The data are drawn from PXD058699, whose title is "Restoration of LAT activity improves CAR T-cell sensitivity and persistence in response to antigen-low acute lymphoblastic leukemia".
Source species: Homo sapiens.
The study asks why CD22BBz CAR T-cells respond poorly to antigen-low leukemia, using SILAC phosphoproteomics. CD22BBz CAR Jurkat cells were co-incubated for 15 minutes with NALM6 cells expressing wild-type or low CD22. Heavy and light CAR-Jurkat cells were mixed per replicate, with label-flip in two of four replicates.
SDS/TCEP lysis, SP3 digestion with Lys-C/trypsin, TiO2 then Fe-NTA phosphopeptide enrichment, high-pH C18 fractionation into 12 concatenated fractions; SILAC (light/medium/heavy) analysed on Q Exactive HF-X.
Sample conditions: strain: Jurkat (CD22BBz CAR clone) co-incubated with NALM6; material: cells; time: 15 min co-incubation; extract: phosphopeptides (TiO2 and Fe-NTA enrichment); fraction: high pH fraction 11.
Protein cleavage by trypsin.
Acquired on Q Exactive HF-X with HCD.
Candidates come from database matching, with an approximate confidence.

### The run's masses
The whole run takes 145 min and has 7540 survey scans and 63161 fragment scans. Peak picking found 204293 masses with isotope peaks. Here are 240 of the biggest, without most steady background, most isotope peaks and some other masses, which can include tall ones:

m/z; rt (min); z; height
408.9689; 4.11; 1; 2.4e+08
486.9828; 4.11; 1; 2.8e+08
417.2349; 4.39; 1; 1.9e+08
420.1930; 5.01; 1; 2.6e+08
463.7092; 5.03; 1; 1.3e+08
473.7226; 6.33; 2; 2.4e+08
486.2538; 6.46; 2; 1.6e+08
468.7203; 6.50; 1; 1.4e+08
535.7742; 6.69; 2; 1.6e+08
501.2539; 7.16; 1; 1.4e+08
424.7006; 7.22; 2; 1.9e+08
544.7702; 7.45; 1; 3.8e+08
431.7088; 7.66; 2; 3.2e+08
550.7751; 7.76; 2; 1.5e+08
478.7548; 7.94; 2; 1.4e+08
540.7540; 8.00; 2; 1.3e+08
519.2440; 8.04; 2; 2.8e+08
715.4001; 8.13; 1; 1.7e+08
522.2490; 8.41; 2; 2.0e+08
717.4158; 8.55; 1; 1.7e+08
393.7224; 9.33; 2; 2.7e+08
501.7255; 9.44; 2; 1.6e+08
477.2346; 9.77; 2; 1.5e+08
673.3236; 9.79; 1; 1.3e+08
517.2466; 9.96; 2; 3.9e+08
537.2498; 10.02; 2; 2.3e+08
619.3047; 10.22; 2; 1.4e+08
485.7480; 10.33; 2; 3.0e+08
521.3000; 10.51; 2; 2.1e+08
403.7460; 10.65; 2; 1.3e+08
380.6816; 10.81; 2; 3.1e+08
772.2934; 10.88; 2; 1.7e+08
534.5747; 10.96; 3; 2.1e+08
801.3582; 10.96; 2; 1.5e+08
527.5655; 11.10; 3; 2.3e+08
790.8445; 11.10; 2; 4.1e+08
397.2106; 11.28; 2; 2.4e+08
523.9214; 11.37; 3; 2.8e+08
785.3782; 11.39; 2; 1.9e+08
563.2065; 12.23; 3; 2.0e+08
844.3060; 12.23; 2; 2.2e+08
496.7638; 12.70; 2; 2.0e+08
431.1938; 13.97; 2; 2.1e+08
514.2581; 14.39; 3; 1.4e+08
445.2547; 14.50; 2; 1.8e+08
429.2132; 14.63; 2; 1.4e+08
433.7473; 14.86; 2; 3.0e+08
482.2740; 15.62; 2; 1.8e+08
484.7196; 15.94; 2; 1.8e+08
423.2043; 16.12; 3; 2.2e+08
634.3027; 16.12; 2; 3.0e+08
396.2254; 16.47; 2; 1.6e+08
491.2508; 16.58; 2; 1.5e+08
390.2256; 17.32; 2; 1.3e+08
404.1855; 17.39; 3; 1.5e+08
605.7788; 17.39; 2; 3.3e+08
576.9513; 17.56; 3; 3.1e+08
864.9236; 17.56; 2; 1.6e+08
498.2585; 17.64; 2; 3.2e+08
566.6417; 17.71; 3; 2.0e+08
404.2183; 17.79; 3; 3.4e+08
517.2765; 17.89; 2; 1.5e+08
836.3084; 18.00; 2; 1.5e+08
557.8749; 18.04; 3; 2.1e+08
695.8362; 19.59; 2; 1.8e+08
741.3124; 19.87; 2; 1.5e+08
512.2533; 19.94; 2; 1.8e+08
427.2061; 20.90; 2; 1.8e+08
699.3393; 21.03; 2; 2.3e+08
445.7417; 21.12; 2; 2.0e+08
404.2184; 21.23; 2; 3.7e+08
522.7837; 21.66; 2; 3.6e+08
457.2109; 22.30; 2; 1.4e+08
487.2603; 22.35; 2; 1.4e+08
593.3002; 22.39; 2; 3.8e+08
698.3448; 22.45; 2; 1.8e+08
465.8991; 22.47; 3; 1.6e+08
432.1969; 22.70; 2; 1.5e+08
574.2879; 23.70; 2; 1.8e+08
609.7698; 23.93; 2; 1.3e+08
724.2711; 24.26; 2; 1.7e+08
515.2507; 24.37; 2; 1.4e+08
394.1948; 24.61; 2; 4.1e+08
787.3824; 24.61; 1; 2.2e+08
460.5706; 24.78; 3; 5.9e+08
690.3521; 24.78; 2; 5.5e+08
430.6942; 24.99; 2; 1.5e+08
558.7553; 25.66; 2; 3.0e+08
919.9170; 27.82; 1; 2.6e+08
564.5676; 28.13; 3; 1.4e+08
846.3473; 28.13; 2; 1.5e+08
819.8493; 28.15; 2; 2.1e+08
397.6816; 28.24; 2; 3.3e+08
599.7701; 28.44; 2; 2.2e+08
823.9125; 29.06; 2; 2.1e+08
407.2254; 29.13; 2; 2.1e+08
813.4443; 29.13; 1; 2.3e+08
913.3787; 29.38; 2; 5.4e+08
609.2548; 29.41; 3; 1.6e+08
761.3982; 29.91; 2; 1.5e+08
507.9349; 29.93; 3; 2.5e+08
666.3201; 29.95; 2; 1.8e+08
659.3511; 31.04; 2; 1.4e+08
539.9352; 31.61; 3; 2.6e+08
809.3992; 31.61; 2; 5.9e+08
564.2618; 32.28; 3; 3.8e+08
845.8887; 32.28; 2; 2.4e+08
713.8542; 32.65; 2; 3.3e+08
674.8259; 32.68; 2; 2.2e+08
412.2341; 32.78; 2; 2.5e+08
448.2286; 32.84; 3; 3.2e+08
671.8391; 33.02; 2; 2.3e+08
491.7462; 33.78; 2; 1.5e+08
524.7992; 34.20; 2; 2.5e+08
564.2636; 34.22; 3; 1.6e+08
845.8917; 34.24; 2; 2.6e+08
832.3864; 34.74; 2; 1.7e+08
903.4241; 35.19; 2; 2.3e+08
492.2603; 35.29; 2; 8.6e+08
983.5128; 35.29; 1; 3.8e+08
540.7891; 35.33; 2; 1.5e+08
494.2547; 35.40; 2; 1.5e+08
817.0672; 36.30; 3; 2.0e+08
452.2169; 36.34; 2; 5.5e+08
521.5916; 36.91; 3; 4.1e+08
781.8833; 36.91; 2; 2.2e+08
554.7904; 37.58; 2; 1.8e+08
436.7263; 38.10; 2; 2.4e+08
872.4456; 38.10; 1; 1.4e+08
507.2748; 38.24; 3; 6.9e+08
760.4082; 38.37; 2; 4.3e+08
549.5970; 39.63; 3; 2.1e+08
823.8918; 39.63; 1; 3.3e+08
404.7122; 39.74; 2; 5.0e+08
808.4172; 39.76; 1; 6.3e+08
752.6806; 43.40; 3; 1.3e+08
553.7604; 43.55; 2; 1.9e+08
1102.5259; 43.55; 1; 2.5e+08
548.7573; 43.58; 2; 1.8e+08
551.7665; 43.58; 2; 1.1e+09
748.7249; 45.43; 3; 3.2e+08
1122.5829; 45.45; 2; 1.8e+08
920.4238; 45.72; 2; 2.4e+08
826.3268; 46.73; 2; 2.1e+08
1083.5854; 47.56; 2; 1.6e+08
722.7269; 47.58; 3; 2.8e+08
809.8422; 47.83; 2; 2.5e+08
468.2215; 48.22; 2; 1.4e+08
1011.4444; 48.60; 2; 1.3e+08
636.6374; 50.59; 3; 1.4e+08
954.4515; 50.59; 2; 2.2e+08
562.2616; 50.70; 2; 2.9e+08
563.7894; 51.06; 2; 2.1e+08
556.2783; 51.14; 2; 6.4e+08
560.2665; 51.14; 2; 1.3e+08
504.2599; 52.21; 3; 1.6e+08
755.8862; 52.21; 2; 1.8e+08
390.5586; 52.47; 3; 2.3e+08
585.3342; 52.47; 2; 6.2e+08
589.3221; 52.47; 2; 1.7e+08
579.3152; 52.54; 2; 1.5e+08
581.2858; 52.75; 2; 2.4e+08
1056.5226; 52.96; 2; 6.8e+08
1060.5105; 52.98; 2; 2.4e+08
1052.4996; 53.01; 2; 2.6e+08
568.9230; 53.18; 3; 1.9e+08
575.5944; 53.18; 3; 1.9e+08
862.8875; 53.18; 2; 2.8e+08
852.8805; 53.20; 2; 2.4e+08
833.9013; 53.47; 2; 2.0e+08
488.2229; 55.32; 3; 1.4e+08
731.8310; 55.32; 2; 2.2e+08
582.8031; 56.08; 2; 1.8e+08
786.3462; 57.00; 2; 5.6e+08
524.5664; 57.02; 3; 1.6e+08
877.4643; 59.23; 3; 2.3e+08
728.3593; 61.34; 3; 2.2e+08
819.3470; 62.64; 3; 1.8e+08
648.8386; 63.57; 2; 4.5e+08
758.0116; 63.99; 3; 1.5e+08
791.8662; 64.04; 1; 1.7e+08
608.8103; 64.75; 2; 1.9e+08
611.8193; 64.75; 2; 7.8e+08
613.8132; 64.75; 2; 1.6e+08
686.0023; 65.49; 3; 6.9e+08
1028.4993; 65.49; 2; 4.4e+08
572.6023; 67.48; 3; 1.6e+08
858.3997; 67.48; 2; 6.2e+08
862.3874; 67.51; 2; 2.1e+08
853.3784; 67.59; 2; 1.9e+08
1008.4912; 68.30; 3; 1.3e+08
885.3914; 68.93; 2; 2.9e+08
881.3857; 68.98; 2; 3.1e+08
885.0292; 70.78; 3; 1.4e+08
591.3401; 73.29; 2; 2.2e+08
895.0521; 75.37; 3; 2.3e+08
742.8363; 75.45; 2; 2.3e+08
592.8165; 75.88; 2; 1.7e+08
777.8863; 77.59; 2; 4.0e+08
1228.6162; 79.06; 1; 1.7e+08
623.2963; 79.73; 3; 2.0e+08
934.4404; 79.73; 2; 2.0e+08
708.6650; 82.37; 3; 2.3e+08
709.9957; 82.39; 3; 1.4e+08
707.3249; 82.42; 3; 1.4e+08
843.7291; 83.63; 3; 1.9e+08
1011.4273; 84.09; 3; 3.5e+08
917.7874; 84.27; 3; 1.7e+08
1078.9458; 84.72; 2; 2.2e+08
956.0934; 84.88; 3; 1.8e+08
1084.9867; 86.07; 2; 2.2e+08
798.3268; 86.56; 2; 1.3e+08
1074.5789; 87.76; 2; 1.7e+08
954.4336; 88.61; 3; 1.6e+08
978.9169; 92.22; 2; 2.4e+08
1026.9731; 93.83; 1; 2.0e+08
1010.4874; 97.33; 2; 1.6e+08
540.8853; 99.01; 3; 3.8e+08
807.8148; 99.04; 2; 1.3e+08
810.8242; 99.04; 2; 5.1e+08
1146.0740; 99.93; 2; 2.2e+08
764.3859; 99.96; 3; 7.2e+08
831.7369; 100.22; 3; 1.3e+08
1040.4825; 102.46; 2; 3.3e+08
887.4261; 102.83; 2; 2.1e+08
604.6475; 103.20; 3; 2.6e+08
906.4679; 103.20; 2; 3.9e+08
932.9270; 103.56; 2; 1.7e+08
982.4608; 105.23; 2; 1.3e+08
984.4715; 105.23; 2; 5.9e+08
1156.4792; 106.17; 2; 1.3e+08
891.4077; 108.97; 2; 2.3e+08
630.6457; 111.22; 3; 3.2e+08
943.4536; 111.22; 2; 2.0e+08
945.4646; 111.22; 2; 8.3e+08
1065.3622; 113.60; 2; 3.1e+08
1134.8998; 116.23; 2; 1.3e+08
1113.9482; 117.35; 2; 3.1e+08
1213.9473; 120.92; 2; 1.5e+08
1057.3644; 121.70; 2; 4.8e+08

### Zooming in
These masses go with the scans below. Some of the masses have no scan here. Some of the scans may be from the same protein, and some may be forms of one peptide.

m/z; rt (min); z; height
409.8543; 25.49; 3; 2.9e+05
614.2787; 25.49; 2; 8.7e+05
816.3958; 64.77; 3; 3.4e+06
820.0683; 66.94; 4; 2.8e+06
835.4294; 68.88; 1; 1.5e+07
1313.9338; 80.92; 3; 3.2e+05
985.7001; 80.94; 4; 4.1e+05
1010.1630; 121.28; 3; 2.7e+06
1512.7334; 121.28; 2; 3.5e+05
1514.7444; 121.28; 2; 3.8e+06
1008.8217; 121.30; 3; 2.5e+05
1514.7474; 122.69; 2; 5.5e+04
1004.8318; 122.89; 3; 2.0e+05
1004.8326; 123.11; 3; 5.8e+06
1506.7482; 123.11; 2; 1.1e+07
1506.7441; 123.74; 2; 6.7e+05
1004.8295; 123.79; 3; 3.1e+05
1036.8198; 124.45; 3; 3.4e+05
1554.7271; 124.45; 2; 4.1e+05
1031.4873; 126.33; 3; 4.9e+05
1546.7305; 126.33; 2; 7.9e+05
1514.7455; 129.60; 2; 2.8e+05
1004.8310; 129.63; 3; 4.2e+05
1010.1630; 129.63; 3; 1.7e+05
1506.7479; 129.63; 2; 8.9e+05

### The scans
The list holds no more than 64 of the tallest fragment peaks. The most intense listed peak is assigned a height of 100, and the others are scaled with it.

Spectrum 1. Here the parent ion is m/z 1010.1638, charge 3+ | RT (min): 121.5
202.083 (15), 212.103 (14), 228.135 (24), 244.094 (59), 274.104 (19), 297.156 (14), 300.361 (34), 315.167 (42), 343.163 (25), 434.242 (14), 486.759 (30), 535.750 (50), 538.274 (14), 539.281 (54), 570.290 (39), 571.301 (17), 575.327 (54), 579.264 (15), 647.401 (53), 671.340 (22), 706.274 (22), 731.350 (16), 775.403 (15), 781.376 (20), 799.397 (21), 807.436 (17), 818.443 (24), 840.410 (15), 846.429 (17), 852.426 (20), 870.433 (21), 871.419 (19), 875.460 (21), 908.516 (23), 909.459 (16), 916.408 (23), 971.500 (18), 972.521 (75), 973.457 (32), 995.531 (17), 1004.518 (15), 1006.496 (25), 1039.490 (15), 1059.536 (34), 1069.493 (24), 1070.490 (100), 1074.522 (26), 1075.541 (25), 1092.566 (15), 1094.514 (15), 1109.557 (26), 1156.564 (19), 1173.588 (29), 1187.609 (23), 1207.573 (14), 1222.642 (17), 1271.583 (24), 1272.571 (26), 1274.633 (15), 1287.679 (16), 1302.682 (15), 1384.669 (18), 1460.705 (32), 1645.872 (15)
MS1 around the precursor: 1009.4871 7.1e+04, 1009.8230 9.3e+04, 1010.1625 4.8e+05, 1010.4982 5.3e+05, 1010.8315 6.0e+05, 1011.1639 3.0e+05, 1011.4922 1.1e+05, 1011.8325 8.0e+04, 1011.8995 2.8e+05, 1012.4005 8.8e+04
Candidate sequences:
1. DAGVGGLTQAGFLSGELALNSPGPLS(ph)PSGM(ox)K(+4) 0.99
Peak identities:
y5 539.281
y6 706.274
y8 916.408
y10 1070.490
y10^2+ 535.750
y11^2+ 579.264
y13 1384.669
b3 244.094
b4 343.163
b7 570.290
b8 671.340
b9 799.397
b10 870.433
b12 1074.522
b13 1187.609
b14 1274.633
b16 1460.705
y8-H3PO4 818.443
y9-H3PO4 875.460
y10-H3PO4 972.521
y10-CH4SO 1006.496
y10-H3PO4^2+ 486.759
y11-H3PO4 1059.536
y12-H3PO4 1173.588
y12-CH4SO 1207.573
y16-H2O^2+ 840.410
b10-H2O 852.426
a4 315.167
internal NS 202.083
internal LN 228.135
internal SGE 274.104

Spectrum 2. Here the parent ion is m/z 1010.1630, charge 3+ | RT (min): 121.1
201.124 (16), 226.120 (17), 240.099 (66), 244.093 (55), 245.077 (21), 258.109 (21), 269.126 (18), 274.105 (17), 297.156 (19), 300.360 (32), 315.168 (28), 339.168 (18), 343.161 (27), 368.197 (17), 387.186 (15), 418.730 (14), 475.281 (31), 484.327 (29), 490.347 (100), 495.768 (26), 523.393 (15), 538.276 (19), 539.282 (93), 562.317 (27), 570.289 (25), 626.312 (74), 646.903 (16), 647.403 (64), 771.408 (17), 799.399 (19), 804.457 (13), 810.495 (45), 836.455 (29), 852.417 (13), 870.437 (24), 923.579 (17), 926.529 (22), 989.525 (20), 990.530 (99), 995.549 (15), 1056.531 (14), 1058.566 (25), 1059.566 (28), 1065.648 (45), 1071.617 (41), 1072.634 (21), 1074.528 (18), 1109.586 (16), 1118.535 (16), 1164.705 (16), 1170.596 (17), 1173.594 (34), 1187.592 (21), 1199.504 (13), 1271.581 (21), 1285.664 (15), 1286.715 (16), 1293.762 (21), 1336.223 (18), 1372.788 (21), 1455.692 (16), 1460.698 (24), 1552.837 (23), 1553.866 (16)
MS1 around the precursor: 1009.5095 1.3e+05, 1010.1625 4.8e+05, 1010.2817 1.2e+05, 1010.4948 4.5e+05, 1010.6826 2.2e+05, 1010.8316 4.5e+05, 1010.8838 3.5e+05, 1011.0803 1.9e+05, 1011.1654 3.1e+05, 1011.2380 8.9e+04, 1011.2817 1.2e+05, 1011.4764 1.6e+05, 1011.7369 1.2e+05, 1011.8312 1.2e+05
Same precursor as scan 1 and at about the same time. A modification may sit on another residue here, which would move the fragments between the two sites. The peaks in common include that scan's b3, b4, b7, b9, b10, b12, b16 and y5.
Candidate sequences:
1. DAGVGGLTQAGFLSGELALNS(ph)PGPLSPSGM(ox)K(+4) 0.90
Peak identities:
y5 539.282
y6 626.312
y8 836.455
y8^2+ 418.730
y10 990.530
y10^2+ 495.768
y12 1271.581
y14 1455.692
b3 244.093
b4 343.161
b7 570.289
b9 799.399
b10 870.437
b12 1074.528
b16 1460.698
y5-CH4SO 475.281
y6-CH4SO 562.317
y10-CH4SO 926.529
y12-H3PO4 1173.594
b10-H2O 852.417
b12-H2O 1056.531
b13-NH3 1170.596
a4 315.168
a9 771.408
internal SGE 274.105
internal LSGE 387.186

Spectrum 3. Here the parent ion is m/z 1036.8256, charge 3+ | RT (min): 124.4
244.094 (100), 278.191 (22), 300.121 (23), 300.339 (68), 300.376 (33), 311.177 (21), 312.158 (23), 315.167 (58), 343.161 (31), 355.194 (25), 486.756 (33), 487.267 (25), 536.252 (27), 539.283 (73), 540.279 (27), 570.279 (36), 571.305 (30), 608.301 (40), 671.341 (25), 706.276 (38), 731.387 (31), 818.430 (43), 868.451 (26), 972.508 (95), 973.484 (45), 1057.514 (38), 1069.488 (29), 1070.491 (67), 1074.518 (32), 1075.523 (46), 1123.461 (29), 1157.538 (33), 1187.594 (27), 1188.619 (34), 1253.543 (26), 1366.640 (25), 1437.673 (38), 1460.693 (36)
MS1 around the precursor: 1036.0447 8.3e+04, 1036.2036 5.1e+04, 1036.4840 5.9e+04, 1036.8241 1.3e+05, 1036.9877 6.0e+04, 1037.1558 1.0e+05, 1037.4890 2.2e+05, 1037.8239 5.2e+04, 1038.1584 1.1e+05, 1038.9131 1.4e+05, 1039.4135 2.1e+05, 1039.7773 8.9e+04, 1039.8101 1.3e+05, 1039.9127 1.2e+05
Relative to scan 1, this peptide measures about 79.99 Da heavier. Shared peaks include that scan's b7, b8, b12, b13, b16, y5, y6 and y10.
Candidate sequences:
1. DAGVGGLTQAGFLSGELALNS(ph)PGPLS(ph)PSGM(ox)K(+4) 0.85
Peak identities:
y3 355.194
y5 539.283
y6 706.276
y10 1070.491
b3 244.094
b4 343.161
b7 570.279
b8 671.341
b12 1074.518
b13 1187.594
b16 1460.693
y6-H3PO4 608.301
y8-H3PO4 818.430
y10-H3PO4 972.508
y10-H3PO4^2+ 486.756
y12-H3PO4 1253.543
y13-H3PO4 1366.640
y14-H3PO4 1437.673
b12-NH3 1057.514
a4 315.167

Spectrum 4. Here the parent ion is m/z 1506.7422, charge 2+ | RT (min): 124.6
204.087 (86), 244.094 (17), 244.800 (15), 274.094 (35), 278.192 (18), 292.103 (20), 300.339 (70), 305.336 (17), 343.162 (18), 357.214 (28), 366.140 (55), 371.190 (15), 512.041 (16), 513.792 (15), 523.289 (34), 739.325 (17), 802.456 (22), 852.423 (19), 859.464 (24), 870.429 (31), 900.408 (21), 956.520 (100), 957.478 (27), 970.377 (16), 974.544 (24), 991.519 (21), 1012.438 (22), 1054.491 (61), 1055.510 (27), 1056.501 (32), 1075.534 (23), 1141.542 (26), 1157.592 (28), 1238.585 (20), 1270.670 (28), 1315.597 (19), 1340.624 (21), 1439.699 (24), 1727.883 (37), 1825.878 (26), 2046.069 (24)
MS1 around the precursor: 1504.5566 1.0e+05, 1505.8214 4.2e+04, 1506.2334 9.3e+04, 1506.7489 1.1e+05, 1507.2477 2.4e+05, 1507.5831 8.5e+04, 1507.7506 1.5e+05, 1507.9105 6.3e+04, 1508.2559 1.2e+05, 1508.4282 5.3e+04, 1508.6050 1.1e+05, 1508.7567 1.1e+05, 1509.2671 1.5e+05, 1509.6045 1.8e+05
Against scan 2, the neutral mass is about 16.00 Da lighter. The peaks in common include that scan's b3, b4 and b10. Moved by the same mass: that scan's y5 to 523.289, y14 to 1439.699.
Candidate sequences:
1. DAGVGGLTQAGFLSGELALNSPGPLS(ph)PSGMK(+4) 0.90
Peak identities:
y5 523.289
y8 900.408
y10 1054.491
y11 1141.542
y14 1439.699
y18 1825.878
b3 244.094
b4 343.162
b10 870.429
y8-H3PO4 802.456
y9-H3PO4 859.464
y10-H3PO4 956.520
y12-H3PO4 1157.592
y13-H3PO4 1270.670
y18-H3PO4 1727.883
b10-H2O 852.423
b12-H2O 1056.501

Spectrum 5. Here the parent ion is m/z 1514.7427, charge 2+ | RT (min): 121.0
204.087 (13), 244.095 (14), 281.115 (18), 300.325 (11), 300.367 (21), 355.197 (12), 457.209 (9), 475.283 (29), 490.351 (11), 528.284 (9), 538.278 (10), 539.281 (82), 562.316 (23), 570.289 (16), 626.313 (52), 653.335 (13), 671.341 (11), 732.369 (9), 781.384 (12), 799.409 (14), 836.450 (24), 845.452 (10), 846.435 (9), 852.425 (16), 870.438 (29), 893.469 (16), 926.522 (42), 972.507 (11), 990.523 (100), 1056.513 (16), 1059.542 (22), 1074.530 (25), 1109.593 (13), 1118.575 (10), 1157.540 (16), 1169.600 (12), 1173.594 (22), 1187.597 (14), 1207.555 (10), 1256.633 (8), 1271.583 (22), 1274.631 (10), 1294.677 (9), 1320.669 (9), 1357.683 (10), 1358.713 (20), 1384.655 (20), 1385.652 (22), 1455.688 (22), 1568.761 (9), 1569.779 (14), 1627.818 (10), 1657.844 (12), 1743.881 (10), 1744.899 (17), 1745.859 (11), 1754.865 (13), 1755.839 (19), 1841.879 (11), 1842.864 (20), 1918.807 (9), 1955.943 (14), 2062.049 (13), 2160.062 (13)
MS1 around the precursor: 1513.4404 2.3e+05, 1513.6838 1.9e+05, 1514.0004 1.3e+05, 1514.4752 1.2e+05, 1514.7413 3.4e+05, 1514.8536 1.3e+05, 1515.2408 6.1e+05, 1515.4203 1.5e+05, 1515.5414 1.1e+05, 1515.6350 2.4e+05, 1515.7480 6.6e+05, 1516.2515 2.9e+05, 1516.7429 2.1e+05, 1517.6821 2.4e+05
The same neutral mass as scan 1, in a different charge state and at about the same time. A modification may sit on another residue here, which would move the fragments between the two sites. The peaks in common include scan 1's b8, b9, b10, b12, b13, b14, y5 and y13.
Candidate sequences:
1. DAGVGGLTQAGFLSGELALNS(ph)PGPLSPSGM(ox)K(+4) 0.99
Peak identities:
y3 355.197
y5 539.281
y6 626.313
y8 836.450
y9 893.469
y10 990.523
y11 1157.540
y12 1271.583
y13 1384.655
y14 1455.688
y15 1568.761
y17 1754.865
y18 1841.879
b3 244.095
b6 457.209
b7 570.289
b8 671.341
b9 799.409
b10 870.438
b12 1074.530
b13 1187.597
b14 1274.631
y5-CH4SO 475.283
y6-CH4SO 562.316
y10-H2O 972.507
y11-H3PO4 1059.542
y12-H3PO4 1173.594
y14-H3PO4 1357.683
y18-H3PO4 1743.881
y27-H3PO4^2+ 1294.677
b8-H2O 653.335
b9-H2O 781.384
b10-H2O 852.425
b12-H2O 1056.513
b13-H2O 1169.600
b14-H2O 1256.633
b18-NH3 1627.818
y13 M+1 1385.652
y18-H3PO4 M+1 1744.899

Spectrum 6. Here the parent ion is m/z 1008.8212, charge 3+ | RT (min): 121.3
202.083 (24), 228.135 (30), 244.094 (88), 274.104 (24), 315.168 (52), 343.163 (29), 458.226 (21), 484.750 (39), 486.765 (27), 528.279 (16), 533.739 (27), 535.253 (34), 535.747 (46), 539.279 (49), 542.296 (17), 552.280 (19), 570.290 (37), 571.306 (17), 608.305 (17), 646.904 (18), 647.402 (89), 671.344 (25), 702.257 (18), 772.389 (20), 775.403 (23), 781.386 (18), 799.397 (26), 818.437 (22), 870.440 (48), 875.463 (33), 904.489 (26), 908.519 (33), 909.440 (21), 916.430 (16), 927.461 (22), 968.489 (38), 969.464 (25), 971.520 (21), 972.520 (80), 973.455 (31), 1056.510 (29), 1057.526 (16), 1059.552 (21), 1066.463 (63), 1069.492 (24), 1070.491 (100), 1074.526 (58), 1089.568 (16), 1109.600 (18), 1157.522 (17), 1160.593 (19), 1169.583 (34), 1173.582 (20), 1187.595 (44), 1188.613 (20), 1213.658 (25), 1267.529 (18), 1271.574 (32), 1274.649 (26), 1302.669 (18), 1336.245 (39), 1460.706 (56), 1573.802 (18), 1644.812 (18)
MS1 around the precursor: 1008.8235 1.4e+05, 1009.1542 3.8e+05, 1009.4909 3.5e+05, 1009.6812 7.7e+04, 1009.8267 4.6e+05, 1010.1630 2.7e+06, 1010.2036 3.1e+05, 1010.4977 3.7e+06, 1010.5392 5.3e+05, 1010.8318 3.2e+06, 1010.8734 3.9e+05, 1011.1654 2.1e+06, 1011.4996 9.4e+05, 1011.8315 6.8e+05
Against scan 2, the neutral mass is about 4.03 Da lighter. The peaks in common include scan 2's b3, b4, b7, b9, b10, b12 and b16. Moved by the same mass: scan 2's y5 to 535.253, y12 to 1267.529.
Candidate sequences:
1. DAGVGGLTQAGFLSGELALNSPGPLS(ph)PSGM(ox)K 0.95
Peak identities:
y5 535.253
y6 702.257
y10 1066.463
y10^2+ 533.739
y12 1267.529
b3 244.094
b4 343.163
b7 570.290
b8 671.344
b9 799.397
b10 870.440
b11 927.461
b12 1074.526
b13 1187.595
b14 1274.649
b16 1460.706
b17 1573.802
b18 1644.812
y10-H3PO4 968.489
y10-H3PO4^2+ 484.750
y21-NH3^2+ 1069.492
b7-H2O 552.280
b9-H2O 781.386
b11-H2O 909.440
b12-H2O 1056.510
b13-H2O 1169.583
a4 315.168
a7 542.296
internal NS 202.083
internal LN 228.135
internal SGE 274.104

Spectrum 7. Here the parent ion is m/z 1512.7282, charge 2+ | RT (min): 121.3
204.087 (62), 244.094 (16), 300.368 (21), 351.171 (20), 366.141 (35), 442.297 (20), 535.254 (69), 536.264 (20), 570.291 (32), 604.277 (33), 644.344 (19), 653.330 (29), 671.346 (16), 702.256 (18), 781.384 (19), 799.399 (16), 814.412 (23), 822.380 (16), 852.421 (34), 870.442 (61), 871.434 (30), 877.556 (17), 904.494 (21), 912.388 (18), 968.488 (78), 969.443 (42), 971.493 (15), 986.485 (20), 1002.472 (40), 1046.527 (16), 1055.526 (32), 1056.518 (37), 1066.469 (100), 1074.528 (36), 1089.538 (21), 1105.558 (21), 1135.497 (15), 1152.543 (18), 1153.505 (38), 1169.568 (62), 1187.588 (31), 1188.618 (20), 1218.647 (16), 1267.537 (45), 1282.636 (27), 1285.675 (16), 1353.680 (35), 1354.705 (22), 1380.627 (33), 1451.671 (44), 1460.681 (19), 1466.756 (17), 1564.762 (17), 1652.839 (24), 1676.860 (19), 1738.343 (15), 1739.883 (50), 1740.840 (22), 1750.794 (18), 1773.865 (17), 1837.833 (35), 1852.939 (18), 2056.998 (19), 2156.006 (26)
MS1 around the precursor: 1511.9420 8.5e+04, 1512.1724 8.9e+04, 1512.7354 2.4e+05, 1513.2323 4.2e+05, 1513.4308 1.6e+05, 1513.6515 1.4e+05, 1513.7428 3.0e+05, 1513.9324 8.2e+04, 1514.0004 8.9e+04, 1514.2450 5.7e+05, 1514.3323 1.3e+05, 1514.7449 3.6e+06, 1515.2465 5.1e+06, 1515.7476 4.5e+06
Same neutral mass as scan 6, at another charge and at about the same time. Shared peaks include scan 6's b10, b12, b13, b16, y5, y6, y10 and y12.
Candidate sequences:
1. DAGVGGLTQAGFLSGELALNSPGPLS(ph)PSGM(ox)K 0.99
Peak identities:
y3 351.171
y5 535.254
y6 702.256
y8 912.388
y10 1066.469
y11 1153.505
y12 1267.537
y13 1380.627
y14 1451.671
y15 1564.762
y17 1750.794
y18 1837.833
b3 244.094
b7 570.291
b8 671.346
b9 799.399
b10 870.442
b12 1074.528
b13 1187.588
b16 1460.681
y6-H3PO4 604.277
y8-H3PO4 814.412
y9-H3PO4 871.434
y10-H3PO4 968.488
y10-CH4SO 1002.472
y11-H3PO4 1055.526
y11-H2O 1135.497
y12-H3PO4 1169.568
y13-H3PO4 1282.636
y14-H3PO4 1353.680
y15-H3PO4 1466.756
y17-H3PO4 1652.839
y19-H3PO4 1852.939
y21-H3PO4 2056.998
b8-H2O 653.330
b9-H2O 781.384
b10-H2O 852.421
b12-H2O 1056.518
b19-H2O 1739.883
a12 1046.527

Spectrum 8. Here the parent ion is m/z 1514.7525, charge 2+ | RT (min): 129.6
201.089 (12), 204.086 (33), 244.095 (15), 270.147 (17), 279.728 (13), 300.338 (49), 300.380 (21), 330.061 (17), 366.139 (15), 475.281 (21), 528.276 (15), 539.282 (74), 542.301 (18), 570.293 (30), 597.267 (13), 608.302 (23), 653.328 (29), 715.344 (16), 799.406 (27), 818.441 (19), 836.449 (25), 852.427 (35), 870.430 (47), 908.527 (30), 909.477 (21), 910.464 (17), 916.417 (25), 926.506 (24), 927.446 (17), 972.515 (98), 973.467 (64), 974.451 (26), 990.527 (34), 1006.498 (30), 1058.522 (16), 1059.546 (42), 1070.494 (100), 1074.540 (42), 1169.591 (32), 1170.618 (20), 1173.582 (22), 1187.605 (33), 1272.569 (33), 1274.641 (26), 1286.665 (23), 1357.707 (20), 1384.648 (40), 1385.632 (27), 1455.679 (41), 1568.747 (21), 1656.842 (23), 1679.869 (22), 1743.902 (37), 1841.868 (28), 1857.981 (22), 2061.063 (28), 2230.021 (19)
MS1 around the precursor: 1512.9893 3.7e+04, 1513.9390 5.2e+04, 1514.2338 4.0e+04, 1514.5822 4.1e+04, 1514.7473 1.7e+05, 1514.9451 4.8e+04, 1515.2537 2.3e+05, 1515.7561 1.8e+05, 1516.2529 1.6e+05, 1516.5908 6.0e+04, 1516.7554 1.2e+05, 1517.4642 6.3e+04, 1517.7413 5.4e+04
Same precursor as scan 5, but 9 min later. A modification may sit on another residue here, which would move the fragments between the two sites. Recurring here: that scan's b12, b13, b14, y5, y13, y14, y15 and y18.
Candidate sequences:
1. DAGVGGLTQAGFLSGELALNSPGPLS(ph)PSGM(ox)K(+4) 0.90
Peak identities:
y5 539.282
y8 916.417
y10 1070.494
y13 1384.648
y14 1455.679
y15 1568.747
y18 1841.868
b3 244.095
b7 570.293
b9 799.406
b10 870.430
b11 927.446
b12 1074.540
b13 1187.605
b14 1274.641
y5-CH4SO 475.281
y6-H3PO4 608.302
y8-H3PO4 818.441
y10-H3PO4 972.515
y10-CH4SO 1006.498
y11-H3PO4 1059.546
y12-H3PO4 1173.582
y13-H3PO4 1286.665
y14-H3PO4 1357.707
y17-H3PO4 1656.842
y18-H3PO4 1743.902
y21-H3PO4 2061.063
b8-H2O 653.328
b10-H2O 852.427
b13-H2O 1169.591

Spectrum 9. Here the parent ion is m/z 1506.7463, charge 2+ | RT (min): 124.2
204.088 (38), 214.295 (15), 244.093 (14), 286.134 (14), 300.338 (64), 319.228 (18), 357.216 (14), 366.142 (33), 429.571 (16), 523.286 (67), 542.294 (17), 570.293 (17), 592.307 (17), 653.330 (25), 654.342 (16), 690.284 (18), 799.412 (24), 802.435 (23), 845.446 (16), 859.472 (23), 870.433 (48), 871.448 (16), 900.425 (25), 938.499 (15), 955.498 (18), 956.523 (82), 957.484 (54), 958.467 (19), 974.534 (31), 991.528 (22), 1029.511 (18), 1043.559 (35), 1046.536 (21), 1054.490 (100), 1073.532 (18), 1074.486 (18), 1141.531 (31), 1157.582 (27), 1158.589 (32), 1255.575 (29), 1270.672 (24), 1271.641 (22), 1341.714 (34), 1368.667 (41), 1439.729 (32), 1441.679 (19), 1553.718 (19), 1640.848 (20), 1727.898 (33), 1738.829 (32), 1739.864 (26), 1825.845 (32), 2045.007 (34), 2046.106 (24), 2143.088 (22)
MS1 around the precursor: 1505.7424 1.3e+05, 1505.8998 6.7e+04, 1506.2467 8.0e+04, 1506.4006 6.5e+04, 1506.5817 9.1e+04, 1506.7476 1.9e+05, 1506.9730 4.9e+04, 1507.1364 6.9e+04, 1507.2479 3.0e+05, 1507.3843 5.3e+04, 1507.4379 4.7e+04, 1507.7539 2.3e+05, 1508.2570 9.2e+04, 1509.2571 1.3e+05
The same precursor as scan 4 and at about the same time. Shared peaks include scan 4's b3, b10, y5, y8, y10, y11 and y18.
Candidate sequences:
1. DAGVGGLTQAGFLSGELALNSPGPLS(ph)PSGMK(+4) 0.90
Peak identities:
y5 523.286
y6 690.284
y8 900.425
y10 1054.490
y11 1141.531
y12 1255.575
y13 1368.667
y17 1738.829
y18 1825.845
b3 244.093
b7 570.293
b10 870.433
y6-H3PO4 592.307
y8-H3PO4 802.435
y9-H3PO4 859.472
y10-H3PO4 956.523
y11-H3PO4 1043.559
y12-H3PO4 1157.582
y13-H3PO4 1270.672
y14-H3PO4 1341.714
y17-H3PO4 1640.848
y18-H3PO4 1727.898
b8-H2O 653.330
b19-H2O 1739.864
a7 542.294
y12-H3PO4 M+1 1158.589

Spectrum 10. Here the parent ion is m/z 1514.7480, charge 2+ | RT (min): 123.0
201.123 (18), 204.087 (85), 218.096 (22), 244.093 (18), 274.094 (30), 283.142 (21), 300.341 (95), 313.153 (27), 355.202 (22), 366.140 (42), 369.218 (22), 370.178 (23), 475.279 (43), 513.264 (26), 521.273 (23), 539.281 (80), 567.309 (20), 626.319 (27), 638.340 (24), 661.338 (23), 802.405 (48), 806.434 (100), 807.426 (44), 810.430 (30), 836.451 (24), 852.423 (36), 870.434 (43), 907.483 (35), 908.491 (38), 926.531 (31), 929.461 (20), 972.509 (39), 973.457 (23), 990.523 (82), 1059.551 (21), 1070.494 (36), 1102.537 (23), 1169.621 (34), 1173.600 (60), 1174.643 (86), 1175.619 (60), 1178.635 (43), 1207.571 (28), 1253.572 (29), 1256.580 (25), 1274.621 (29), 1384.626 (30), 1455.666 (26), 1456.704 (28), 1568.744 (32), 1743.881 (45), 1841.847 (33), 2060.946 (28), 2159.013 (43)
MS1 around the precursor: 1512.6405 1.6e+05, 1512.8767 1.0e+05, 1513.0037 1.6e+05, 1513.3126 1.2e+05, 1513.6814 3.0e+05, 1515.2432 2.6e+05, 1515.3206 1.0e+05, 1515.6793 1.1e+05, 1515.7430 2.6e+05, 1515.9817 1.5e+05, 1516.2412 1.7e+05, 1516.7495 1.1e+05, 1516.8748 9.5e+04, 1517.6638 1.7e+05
Same precursor as scan 8, but 7 min earlier. A modification may sit on another residue here, which would move the fragments between the two sites. Recurring here: that scan's b3, b10, b14, y5, y13, y14, y15 and y18.
Candidate sequences:
1. DAGVGGLTQAGFLSGELALNS(ph)PGPLSPSGM(ox)K(+4) 0.75
2. DAGVGGLTQAGFLSGELALNSPGPLS(ph)PSGM(ox)K(+4) 0.10
Peak identities (top candidate):
y3 355.202
y5 539.281
y6 626.319
y8 836.451
y10 990.523
y13 1384.626
y14 1455.666
y15 1568.744
y18 1841.847
y21 2159.013
b3 244.093
b10 870.434
b14 1274.621
y5-CH4SO 475.279
y5-H2O 521.273
y10-H2O 972.509
y11-H3PO4 1059.551
y12-H3PO4 1173.600
y12-CH4SO 1207.571
y12-H2O 1253.572
y18-H3PO4 1743.881
b10-H2O 852.423

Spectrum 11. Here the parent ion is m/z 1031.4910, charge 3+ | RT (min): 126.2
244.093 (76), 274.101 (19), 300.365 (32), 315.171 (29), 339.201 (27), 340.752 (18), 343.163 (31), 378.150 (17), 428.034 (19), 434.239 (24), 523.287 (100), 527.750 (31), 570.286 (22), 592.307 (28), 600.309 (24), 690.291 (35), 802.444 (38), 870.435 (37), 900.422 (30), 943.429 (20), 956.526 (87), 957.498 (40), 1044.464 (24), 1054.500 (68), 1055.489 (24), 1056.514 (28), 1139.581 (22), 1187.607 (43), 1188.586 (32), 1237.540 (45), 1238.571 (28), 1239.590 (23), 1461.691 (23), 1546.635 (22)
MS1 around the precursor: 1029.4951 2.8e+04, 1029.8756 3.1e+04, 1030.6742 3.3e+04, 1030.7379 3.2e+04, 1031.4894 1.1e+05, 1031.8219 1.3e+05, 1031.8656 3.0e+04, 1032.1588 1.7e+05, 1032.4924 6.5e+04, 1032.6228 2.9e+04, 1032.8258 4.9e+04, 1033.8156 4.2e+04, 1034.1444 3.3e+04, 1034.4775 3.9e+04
Compared with scan 9, this peptide measures about 79.97 Da heavier. The peaks in common include that scan's b3, b7, b10, y5, y6, y8 and y10.
Candidate sequences:
1. DAGVGGLTQAGFLSGELALNS(ph)PGPLS(ph)PSGMK(+4) 0.85
Peak identities:
y3 339.201
y5 523.287
y6 690.291
y8 900.422
y10 1054.500
y10^2+ 527.750
b3 244.093
b4 343.163
b7 570.286
b10 870.435
b13 1187.607
y6-H3PO4 592.307
y8-H3PO4 802.444
y10-H3PO4 956.526
y12-H3PO4 1237.540
b12-H2O 1056.514

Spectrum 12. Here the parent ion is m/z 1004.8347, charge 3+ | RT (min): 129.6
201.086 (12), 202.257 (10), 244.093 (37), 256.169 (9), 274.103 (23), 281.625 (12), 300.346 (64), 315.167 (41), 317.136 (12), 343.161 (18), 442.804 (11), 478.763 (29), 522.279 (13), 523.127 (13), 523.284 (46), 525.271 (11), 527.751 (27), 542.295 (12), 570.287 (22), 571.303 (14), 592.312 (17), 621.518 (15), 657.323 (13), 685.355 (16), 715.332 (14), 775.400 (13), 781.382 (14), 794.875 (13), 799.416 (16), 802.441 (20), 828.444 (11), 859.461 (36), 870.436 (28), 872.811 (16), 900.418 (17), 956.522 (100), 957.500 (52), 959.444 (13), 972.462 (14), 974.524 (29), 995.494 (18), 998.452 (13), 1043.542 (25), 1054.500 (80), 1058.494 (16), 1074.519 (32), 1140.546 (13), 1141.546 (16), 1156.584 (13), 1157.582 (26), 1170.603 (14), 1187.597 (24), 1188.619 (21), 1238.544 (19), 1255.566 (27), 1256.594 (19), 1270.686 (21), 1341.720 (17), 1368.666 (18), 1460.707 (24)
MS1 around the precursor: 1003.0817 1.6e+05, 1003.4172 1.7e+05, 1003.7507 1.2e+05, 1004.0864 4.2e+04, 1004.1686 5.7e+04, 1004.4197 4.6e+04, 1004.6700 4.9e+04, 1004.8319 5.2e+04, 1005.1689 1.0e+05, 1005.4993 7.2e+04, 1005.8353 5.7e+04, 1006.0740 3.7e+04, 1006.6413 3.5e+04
Same neutral mass as scan 9, in a different charge state, but 5 min later. Recurring here: that scan's b3, b7, b10, y5, y8, y10, y12 and y13.
Candidate sequences:
1. DAGVGGLTQAGFLSGELALNSPGPLS(ph)PSGMK(+4) 0.99
Peak identities:
y5 523.284
y8 900.418
y10 1054.500
y10^2+ 527.751
y12 1255.566
y13 1368.666
b3 244.093
b4 343.161
b7 570.287
b10 870.436
b12 1074.519
b13 1187.597
b16 1460.707
y6-H3PO4 592.312
y8-H3PO4 802.441
y9-H3PO4 859.461
y10-H3PO4 956.522
y10-H3PO4^2+ 478.763
y11-H3PO4 1043.542
y11-H3PO4^2+ 522.279
y12-H3PO4 1157.582
y12-NH3 1238.544
y13-H3PO4 1270.686
y14-H3PO4 1341.720
b9-H2O 781.382
a4 315.167
a7 542.295
internal SGE 274.103

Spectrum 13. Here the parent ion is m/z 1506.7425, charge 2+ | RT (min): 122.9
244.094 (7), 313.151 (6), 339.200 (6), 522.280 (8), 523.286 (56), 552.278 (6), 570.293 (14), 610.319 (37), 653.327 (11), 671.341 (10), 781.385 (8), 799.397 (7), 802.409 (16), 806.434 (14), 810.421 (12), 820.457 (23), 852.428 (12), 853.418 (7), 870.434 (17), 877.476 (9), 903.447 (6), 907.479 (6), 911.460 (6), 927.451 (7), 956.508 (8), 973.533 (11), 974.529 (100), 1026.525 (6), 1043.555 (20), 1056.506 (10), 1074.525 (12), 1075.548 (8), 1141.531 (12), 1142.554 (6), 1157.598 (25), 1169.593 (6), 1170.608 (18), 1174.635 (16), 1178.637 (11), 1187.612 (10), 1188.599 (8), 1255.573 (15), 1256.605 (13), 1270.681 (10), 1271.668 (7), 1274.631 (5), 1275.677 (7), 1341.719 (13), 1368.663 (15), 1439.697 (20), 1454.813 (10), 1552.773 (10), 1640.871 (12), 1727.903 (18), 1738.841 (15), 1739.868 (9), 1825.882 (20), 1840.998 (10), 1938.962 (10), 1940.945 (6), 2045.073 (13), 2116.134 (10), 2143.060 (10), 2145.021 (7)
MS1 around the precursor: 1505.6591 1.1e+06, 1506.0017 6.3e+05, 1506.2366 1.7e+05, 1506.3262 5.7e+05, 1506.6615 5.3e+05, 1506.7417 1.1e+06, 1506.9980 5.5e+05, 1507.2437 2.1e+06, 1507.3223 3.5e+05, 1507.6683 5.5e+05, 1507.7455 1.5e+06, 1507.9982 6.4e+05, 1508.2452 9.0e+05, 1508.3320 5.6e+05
The same precursor as scan 4, but 2 min earlier. A modification may sit on another residue here, which would move the fragments between the two sites. Shared peaks include scan 4's b3, b10, y5, y11, y14 and y18.
Candidate sequences:
1. DAGVGGLTQAGFLSGELALNS(ph)PGPLSPSGMK(+4) 0.99
Peak identities:
y3 339.200
y5 523.286
y6 610.319
y8 820.457
y9 877.476
y10 974.529
y11 1141.531
y12 1255.573
y13 1368.663
y14 1439.697
y15 1552.773
y17 1738.841
y18 1825.882
y19 1938.962
y21 2143.060
b3 244.094
b7 570.293
b8 671.341
b9 799.397
b10 870.434
b11 927.451
b12 1074.525
b13 1187.612
b14 1274.631
y10-H2O 956.508
y11-H3PO4 1043.555
y12-H3PO4 1157.598
y13-H3PO4 1270.681
y14-H3PO4 1341.719
y15-H3PO4 1454.813
y17-H3PO4 1640.871
y18-H3PO4 1727.903
y19-H3PO4 1840.998
y21-H3PO4 2045.073
y22-H3PO4 2116.134
b7-H2O 552.278
b8-H2O 653.327
b9-H2O 781.385
b10-H2O 852.428
b10-NH3 853.418
b12-H2O 1056.506
b13-H2O 1169.593

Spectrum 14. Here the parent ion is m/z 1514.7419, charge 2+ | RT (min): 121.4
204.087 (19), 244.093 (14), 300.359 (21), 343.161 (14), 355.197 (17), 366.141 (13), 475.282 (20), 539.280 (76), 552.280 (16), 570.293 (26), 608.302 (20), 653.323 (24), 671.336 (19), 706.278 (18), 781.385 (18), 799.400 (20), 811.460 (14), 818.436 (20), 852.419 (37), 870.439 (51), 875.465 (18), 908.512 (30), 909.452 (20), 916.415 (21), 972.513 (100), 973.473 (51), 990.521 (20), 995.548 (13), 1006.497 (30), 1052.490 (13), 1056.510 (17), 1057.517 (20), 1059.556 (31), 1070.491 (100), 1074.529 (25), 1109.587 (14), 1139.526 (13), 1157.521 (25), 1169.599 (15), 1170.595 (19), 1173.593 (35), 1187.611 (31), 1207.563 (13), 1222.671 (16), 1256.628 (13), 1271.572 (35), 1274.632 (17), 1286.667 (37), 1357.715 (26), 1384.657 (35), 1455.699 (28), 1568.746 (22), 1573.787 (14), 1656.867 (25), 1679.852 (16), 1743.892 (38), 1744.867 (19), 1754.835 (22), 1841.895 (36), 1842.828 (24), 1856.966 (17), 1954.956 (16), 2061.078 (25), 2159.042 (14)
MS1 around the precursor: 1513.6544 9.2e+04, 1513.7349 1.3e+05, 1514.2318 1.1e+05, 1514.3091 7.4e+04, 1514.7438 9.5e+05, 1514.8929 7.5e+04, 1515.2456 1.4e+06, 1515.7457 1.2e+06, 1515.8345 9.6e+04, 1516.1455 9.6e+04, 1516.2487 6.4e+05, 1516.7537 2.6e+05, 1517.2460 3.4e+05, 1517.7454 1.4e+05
The same neutral mass as scan 1, at another charge and at about the same time. Recurring here: scan 1's b12, b13, b14, y5, y6, y8, y10 and y13.
Candidate sequences:
1. DAGVGGLTQAGFLSGELALNSPGPLS(ph)PSGM(ox)K(+4) 0.99
Peak identities:
y3 355.197
y5 539.280
y6 706.278
y8 916.415
y10 1070.491
y11 1157.521
y12 1271.572
y13 1384.657
y14 1455.699
y17 1754.835
y18 1841.895
y19 1954.956
y21 2159.042
b3 244.093
b4 343.161
b7 570.293
b8 671.336
b9 799.400
b10 870.439
b12 1074.529
b13 1187.611
b14 1274.632
b17 1573.787
y5-CH4SO 475.282
y6-H3PO4 608.302
y8-H3PO4 818.436
y9-H3PO4 875.465
y10-H3PO4 972.513
y10-CH4SO 1006.497
y10-H2O 1052.490
y11-H3PO4 1059.556
y11-H2O 1139.526
y12-H3PO4 1173.593
y12-CH4SO 1207.563
y13-H3PO4 1286.667
y14-H3PO4 1357.715
y17-H3PO4 1656.867
y18-H3PO4 1743.892
y19-H3PO4 1856.966
y21-H3PO4 2061.078
b7-H2O 552.280
b8-H2O 653.323
b9-H2O 781.385
b10-H2O 852.419
b11-H2O 909.452
b12-H2O 1056.510
b13-H2O 1169.599
b13-NH3 1170.595
b14-H2O 1256.628
b12-H2O M+1 1057.517

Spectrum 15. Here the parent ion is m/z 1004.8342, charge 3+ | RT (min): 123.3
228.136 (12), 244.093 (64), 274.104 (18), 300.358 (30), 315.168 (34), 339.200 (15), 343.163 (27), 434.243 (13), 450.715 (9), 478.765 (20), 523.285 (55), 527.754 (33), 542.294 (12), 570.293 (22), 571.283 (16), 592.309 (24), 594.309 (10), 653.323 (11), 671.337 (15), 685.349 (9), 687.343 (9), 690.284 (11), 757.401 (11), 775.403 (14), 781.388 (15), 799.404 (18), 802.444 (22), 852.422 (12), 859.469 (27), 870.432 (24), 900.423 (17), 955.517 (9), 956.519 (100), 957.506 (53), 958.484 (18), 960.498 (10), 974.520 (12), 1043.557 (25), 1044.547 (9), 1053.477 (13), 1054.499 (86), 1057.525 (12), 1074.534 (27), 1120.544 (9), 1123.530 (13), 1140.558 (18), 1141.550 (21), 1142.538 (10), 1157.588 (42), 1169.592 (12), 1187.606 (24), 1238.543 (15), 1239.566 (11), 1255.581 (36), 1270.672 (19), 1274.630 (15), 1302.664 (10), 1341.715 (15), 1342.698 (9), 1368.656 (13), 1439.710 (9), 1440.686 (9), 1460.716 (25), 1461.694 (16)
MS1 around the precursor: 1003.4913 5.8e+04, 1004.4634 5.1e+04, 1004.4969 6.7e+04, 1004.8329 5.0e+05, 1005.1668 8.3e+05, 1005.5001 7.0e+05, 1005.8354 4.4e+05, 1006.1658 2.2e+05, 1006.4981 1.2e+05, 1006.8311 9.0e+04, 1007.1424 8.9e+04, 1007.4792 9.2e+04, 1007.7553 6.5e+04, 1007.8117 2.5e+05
Same precursor as scan 12, but 6 min earlier. Shared peaks include scan 12's b13, b16, y5, y8, y10, y10^2+, y12 and y13.
Candidate sequences:
1. DAGVGGLTQAGFLSGELALNSPGPLS(ph)PSGMK(+4) 0.99
Peak identities:
y3 339.200
y5 523.285
y6 690.284
y8 900.423
y8^2+ 450.715
y10 1054.499
y10^2+ 527.754
y12 1255.581
y13 1368.656
y14 1439.710
b3 244.093
b4 343.163
b7 570.293
b8 671.337
b9 799.404
b10 870.432
b12 1074.534
b13 1187.606
b14 1274.630
b16 1460.716
y6-H3PO4 592.309
y8-H3PO4 802.444
y9-H3PO4 859.469
y10-H3PO4 956.519
y10-H3PO4^2+ 478.765
y11-H3PO4 1043.557
y11-H2O 1123.530
y12-H3PO4 1157.588
y12-NH3 1238.543
y13-H3PO4 1270.672
y14-H3PO4 1341.715
b8-H2O 653.323
b9-H2O 781.388
b10-H2O 852.422
b13-H2O 1169.592
a4 315.168
a7 542.294
internal LN 228.136
internal SGE 274.104

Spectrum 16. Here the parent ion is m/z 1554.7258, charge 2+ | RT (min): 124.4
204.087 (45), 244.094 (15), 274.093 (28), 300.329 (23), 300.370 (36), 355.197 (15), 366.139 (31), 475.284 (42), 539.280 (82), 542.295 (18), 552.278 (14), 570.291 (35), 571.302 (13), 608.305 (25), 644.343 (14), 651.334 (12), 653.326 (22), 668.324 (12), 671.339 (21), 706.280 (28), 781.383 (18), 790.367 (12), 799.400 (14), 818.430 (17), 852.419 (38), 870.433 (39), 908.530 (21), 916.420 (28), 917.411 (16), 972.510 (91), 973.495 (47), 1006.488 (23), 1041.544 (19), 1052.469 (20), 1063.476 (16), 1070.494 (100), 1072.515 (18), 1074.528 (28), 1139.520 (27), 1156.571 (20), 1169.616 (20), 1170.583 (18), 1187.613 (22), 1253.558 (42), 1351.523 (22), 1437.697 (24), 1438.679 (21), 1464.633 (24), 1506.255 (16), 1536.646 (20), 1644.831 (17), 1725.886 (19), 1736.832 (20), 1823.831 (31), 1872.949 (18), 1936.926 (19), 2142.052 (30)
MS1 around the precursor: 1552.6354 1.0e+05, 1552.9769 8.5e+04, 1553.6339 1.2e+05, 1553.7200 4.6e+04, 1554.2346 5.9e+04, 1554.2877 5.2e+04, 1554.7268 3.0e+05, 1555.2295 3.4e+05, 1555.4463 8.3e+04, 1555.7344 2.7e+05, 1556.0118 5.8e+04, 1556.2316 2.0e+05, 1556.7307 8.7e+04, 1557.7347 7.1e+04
The same neutral mass as scan 3, in a different charge state and at about the same time. Shared peaks include scan 3's b7, b8, b12, b13, y3, y5, y6 and y10.
Candidate sequences:
1. DAGVGGLTQAGFLSGELALNS(ph)PGPLS(ph)PSGM(ox)K(+4) 0.99
Peak identities:
y3 355.197
y5 539.280
y6 706.280
y8 916.420
y10 1070.494
y13 1464.633
b3 244.094
b7 570.291
b8 671.339
b9 799.400
b10 870.433
b12 1074.528
b13 1187.613
b18 1644.831
y5-CH4SO 475.284
y6-H3PO4 608.305
y10-H3PO4 972.510
y11-H3PO4 1139.520
y12-H3PO4 1253.558
y17-H3PO4 1736.832
b7-H2O 552.278
b8-H2O 653.326
b9-H2O 781.383
b10-H2O 852.419
b13-NH3 1170.583
a7 542.295

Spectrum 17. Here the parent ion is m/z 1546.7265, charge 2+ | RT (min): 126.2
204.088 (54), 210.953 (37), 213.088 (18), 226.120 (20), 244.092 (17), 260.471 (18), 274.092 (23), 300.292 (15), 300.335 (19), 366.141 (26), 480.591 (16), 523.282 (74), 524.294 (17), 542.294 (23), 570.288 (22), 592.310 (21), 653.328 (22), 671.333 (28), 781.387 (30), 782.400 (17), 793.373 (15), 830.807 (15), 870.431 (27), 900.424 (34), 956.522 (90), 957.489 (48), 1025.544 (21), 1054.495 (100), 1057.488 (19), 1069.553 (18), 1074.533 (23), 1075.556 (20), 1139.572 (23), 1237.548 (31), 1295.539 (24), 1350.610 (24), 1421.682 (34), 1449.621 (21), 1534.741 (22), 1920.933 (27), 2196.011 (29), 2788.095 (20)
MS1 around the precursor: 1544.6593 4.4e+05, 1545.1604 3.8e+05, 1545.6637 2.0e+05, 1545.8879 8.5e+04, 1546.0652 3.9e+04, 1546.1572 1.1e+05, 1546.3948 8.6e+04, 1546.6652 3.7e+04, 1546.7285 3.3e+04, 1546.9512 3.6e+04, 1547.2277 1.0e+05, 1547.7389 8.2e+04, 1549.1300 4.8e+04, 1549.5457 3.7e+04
Same neutral mass as scan 11, in a different charge state and at about the same time. Shared peaks include that scan's b3, b7, b10, y5, y8 and y10.
Candidate sequences:
1. DAGVGGLTQAGFLSGELALNS(ph)PGPLS(ph)PSGMK(+4) 0.90
Peak identities:
y5 523.282
y8 900.424
y10 1054.495
b3 244.092
b7 570.288
b8 671.333
b10 870.431
b12 1074.533
y6-H3PO4 592.310
y10-H3PO4 956.522
y12-H3PO4 1237.548
y14-H3PO4 1421.682
y15-H3PO4 1534.741
y19-H3PO4 1920.933
b8-H2O 653.328
b9-H2O 781.387
b12-NH3 1057.488
a7 542.294

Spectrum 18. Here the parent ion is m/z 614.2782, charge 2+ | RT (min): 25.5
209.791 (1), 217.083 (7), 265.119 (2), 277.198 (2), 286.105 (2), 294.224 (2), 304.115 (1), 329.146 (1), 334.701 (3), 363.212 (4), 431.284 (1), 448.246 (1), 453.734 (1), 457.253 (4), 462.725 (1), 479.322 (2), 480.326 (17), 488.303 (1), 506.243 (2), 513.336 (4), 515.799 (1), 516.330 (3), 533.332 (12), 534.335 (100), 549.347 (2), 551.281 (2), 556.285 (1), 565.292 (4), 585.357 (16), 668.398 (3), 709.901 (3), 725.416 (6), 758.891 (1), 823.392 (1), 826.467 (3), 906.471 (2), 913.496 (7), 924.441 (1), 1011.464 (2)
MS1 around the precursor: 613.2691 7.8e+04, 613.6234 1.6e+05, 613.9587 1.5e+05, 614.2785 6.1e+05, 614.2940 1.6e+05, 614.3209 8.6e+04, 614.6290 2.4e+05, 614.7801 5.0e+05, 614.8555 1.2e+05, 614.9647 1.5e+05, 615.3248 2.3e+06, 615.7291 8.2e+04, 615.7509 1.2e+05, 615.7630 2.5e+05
Candidate sequences:
1. SESTGT(ph)PGHLR(+6) 0.99
Peak identities:
y2 294.224
y3 431.284
y4 488.303
y5 585.357
y7 823.392
y8 924.441
y8^2+ 462.725
y9^2+ 506.243
b2 217.083
b3 304.115
y2-NH3 277.198
y6-H3PO4 668.398
y6-H3PO4^2+ 334.701
y7-H3PO4 725.416
y7-H3PO4^2+ 363.212
y8-H3PO4 826.467
y9-H3PO4 913.496
y9-H3PO4^2+ 457.253
b3-H2O 286.105
parent-H3PO4^2+ 565.292

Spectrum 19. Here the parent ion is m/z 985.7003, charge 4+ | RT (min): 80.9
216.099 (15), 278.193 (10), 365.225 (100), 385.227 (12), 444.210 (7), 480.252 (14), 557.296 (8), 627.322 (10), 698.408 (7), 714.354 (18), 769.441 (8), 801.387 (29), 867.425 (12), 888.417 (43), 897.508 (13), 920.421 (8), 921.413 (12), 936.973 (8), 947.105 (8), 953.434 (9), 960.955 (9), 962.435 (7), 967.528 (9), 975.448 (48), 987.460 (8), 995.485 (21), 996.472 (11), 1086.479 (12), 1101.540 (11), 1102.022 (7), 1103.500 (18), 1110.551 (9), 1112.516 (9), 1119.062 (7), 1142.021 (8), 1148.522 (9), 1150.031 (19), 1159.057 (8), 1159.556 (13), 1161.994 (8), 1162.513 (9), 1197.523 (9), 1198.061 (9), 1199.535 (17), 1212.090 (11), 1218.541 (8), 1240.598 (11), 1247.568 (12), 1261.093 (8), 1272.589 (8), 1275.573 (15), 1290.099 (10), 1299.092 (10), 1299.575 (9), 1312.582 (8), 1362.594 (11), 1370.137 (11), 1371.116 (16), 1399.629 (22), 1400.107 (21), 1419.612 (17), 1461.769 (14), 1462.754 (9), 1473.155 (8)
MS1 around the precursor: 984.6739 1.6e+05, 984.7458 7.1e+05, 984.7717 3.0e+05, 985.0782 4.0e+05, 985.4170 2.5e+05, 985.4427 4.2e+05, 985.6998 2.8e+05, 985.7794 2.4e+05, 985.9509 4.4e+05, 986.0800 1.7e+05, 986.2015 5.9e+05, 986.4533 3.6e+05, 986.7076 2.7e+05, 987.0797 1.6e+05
Candidate sequences:
1. GR(+6)PAS(ph)LAGAQFGGSGLEDR(+6)PSSGSWGSGDQSSSSFDPSR(+6) 0.99
Peak identities:
y3 365.225
y4 480.252
y5 627.322
y6 714.354
y7 801.387
y8 888.417
y9 975.448
y10 1103.500
y11 1218.541
y12 1275.573
y13 1362.594
y14 1419.612
y25^2+ 1299.092
y27^2+ 1371.116
y28^2+ 1399.629
y29^2+ 1473.155
b9 867.425
b10 995.485
b25^2+ 1261.093
y10-NH3 1086.479
y25-H2O^2+ 1290.099
b8-H3PO4 698.408
b9-H3PO4 769.441
b9-H3PO4^2+ 385.227
b10-H3PO4 897.508
b24-H3PO4^2+ 1119.062
b24-H2O^2+ 1159.057
b24-NH3^2+ 1159.556
b25-H3PO4^2+ 1212.090
b26-H3PO4^2+ 1240.598
b29-H3PO4^2+ 1370.137
internal QS 216.099

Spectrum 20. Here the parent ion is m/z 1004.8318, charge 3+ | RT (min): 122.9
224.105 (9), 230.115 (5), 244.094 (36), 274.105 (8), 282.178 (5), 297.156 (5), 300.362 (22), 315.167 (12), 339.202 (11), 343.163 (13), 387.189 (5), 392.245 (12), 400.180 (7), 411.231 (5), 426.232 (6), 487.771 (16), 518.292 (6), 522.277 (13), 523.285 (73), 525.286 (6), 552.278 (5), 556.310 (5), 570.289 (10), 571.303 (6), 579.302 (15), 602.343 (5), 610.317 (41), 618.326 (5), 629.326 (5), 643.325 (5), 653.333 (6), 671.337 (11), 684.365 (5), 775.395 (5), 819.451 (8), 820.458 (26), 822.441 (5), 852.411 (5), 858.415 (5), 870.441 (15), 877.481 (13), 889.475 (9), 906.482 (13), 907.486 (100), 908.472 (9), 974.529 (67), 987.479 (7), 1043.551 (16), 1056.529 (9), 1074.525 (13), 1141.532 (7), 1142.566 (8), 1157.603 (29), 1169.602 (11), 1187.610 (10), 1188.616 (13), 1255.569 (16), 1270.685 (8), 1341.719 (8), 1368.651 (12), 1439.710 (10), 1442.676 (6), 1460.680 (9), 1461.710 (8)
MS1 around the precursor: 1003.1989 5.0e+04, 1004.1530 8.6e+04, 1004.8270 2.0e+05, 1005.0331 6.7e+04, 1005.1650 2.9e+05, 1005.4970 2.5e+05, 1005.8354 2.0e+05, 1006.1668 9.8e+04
The same neutral mass as scan 13, in a different charge state and at about the same time. Shared peaks include scan 13's y6, y8, y9, y10, y11, y12, y13 and y14.
Candidate sequences:
1. DAGVGGLTQAGFLSGELALNS(ph)PGPLSPSGMK(+4) 0.99
Peak identities:
y2 282.178
y3 339.202
y4 426.232
y5 523.285
y6 610.317
y8 820.458
y9 877.481
y10 974.529
y10^2+ 487.771
y11 1141.532
y12 1255.569
y13 1368.651
y14 1439.710
b3 244.094
b4 343.163
b5 400.180
b7 570.289
b8 671.337
b10 870.441
b12 1074.525
b13 1187.610
y11-H3PO4 1043.551
y11-H3PO4^2+ 522.277
y12-H3PO4 1157.603
y12-H3PO4^2+ 579.302
y13-H3PO4 1270.685
y14-H3PO4 1341.719
b7-H2O 552.278
b8-H2O 653.333
b10-H2O 852.411
b12-H2O 1056.529
b13-H2O 1169.602
b16-H2O 1442.676
a4 315.167
internal TQ 230.115
internal SGE 274.105
internal LSGE 387.189
b13 M+1 1188.616

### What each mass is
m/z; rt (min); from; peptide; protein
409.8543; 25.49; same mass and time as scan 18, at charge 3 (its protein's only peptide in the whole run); SESTGT(ph)PGHLR(+6); OXR1 (rests on one peptide)
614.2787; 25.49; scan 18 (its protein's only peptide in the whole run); SESTGT(ph)PGHLR(+6); OXR1 (rests on one peptide)
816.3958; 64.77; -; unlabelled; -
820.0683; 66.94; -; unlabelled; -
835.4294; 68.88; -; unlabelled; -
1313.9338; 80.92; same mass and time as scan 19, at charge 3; GR(+6)PAS(ph)LAGAQFGGSGLEDR(+6)PSSGSWGSGDQSSSSFDPSR(+6); TCF3
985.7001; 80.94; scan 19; GR(+6)PAS(ph)LAGAQFGGSGLEDR(+6)PSSGSWGSGDQSSSSFDPSR(+6); TCF3
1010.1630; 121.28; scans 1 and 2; DAGVGGLTQAGFLSGELALNSPGPLS(ph)PSGM(ox)K(+4); TCF3
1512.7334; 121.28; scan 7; DAGVGGLTQAGFLSGELALNSPGPLS(ph)PSGM(ox)K; TCF3
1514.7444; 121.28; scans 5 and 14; DAGVGGLTQAGFLSGELALNS(ph)PGPLSPSGM(ox)K(+4); TCF3
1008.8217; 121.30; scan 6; DAGVGGLTQAGFLSGELALNSPGPLS(ph)PSGM(ox)K; TCF3
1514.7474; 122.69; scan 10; DAGVGGLTQAGFLSGELALNS(ph)PGPLSPSGM(ox)K(+4) (site uncertain); TCF3
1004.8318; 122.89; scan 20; DAGVGGLTQAGFLSGELALNS(ph)PGPLSPSGMK(+4); TCF3
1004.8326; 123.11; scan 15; DAGVGGLTQAGFLSGELALNSPGPLS(ph)PSGMK(+4); TCF3
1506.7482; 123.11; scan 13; DAGVGGLTQAGFLSGELALNS(ph)PGPLSPSGMK(+4); TCF3
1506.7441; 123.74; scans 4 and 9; DAGVGGLTQAGFLSGELALNSPGPLS(ph)PSGMK(+4); TCF3
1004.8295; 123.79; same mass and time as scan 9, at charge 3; DAGVGGLTQAGFLSGELALNSPGPLS(ph)PSGMK(+4); TCF3
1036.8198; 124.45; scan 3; DAGVGGLTQAGFLSGELALNS(ph)PGPLS(ph)PSGM(ox)K(+4); TCF3
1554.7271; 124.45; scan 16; DAGVGGLTQAGFLSGELALNS(ph)PGPLS(ph)PSGM(ox)K(+4); TCF3
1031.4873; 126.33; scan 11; DAGVGGLTQAGFLSGELALNS(ph)PGPLS(ph)PSGMK(+4); TCF3
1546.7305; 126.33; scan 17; DAGVGGLTQAGFLSGELALNS(ph)PGPLS(ph)PSGMK(+4); TCF3
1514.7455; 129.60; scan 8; DAGVGGLTQAGFLSGELALNSPGPLS(ph)PSGM(ox)K(+4); TCF3
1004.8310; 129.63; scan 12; DAGVGGLTQAGFLSGELALNSPGPLS(ph)PSGMK(+4); TCF3
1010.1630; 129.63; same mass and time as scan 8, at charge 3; DAGVGGLTQAGFLSGELALNSPGPLS(ph)PSGM(ox)K(+4); TCF3
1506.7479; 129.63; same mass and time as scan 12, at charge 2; DAGVGGLTQAGFLSGELALNSPGPLS(ph)PSGMK(+4); TCF3

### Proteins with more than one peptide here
- Scans 1, 2, 3, 4, 5, 6, 7, 8, 9, 10, 11, 12, 13, 14, 15, 16, 17, 19 and 20: 2 peptides of Transcription factor E2-alpha (TCF3, P15923). These scans cover residues 35-73 and 114-144 of its 654 residues.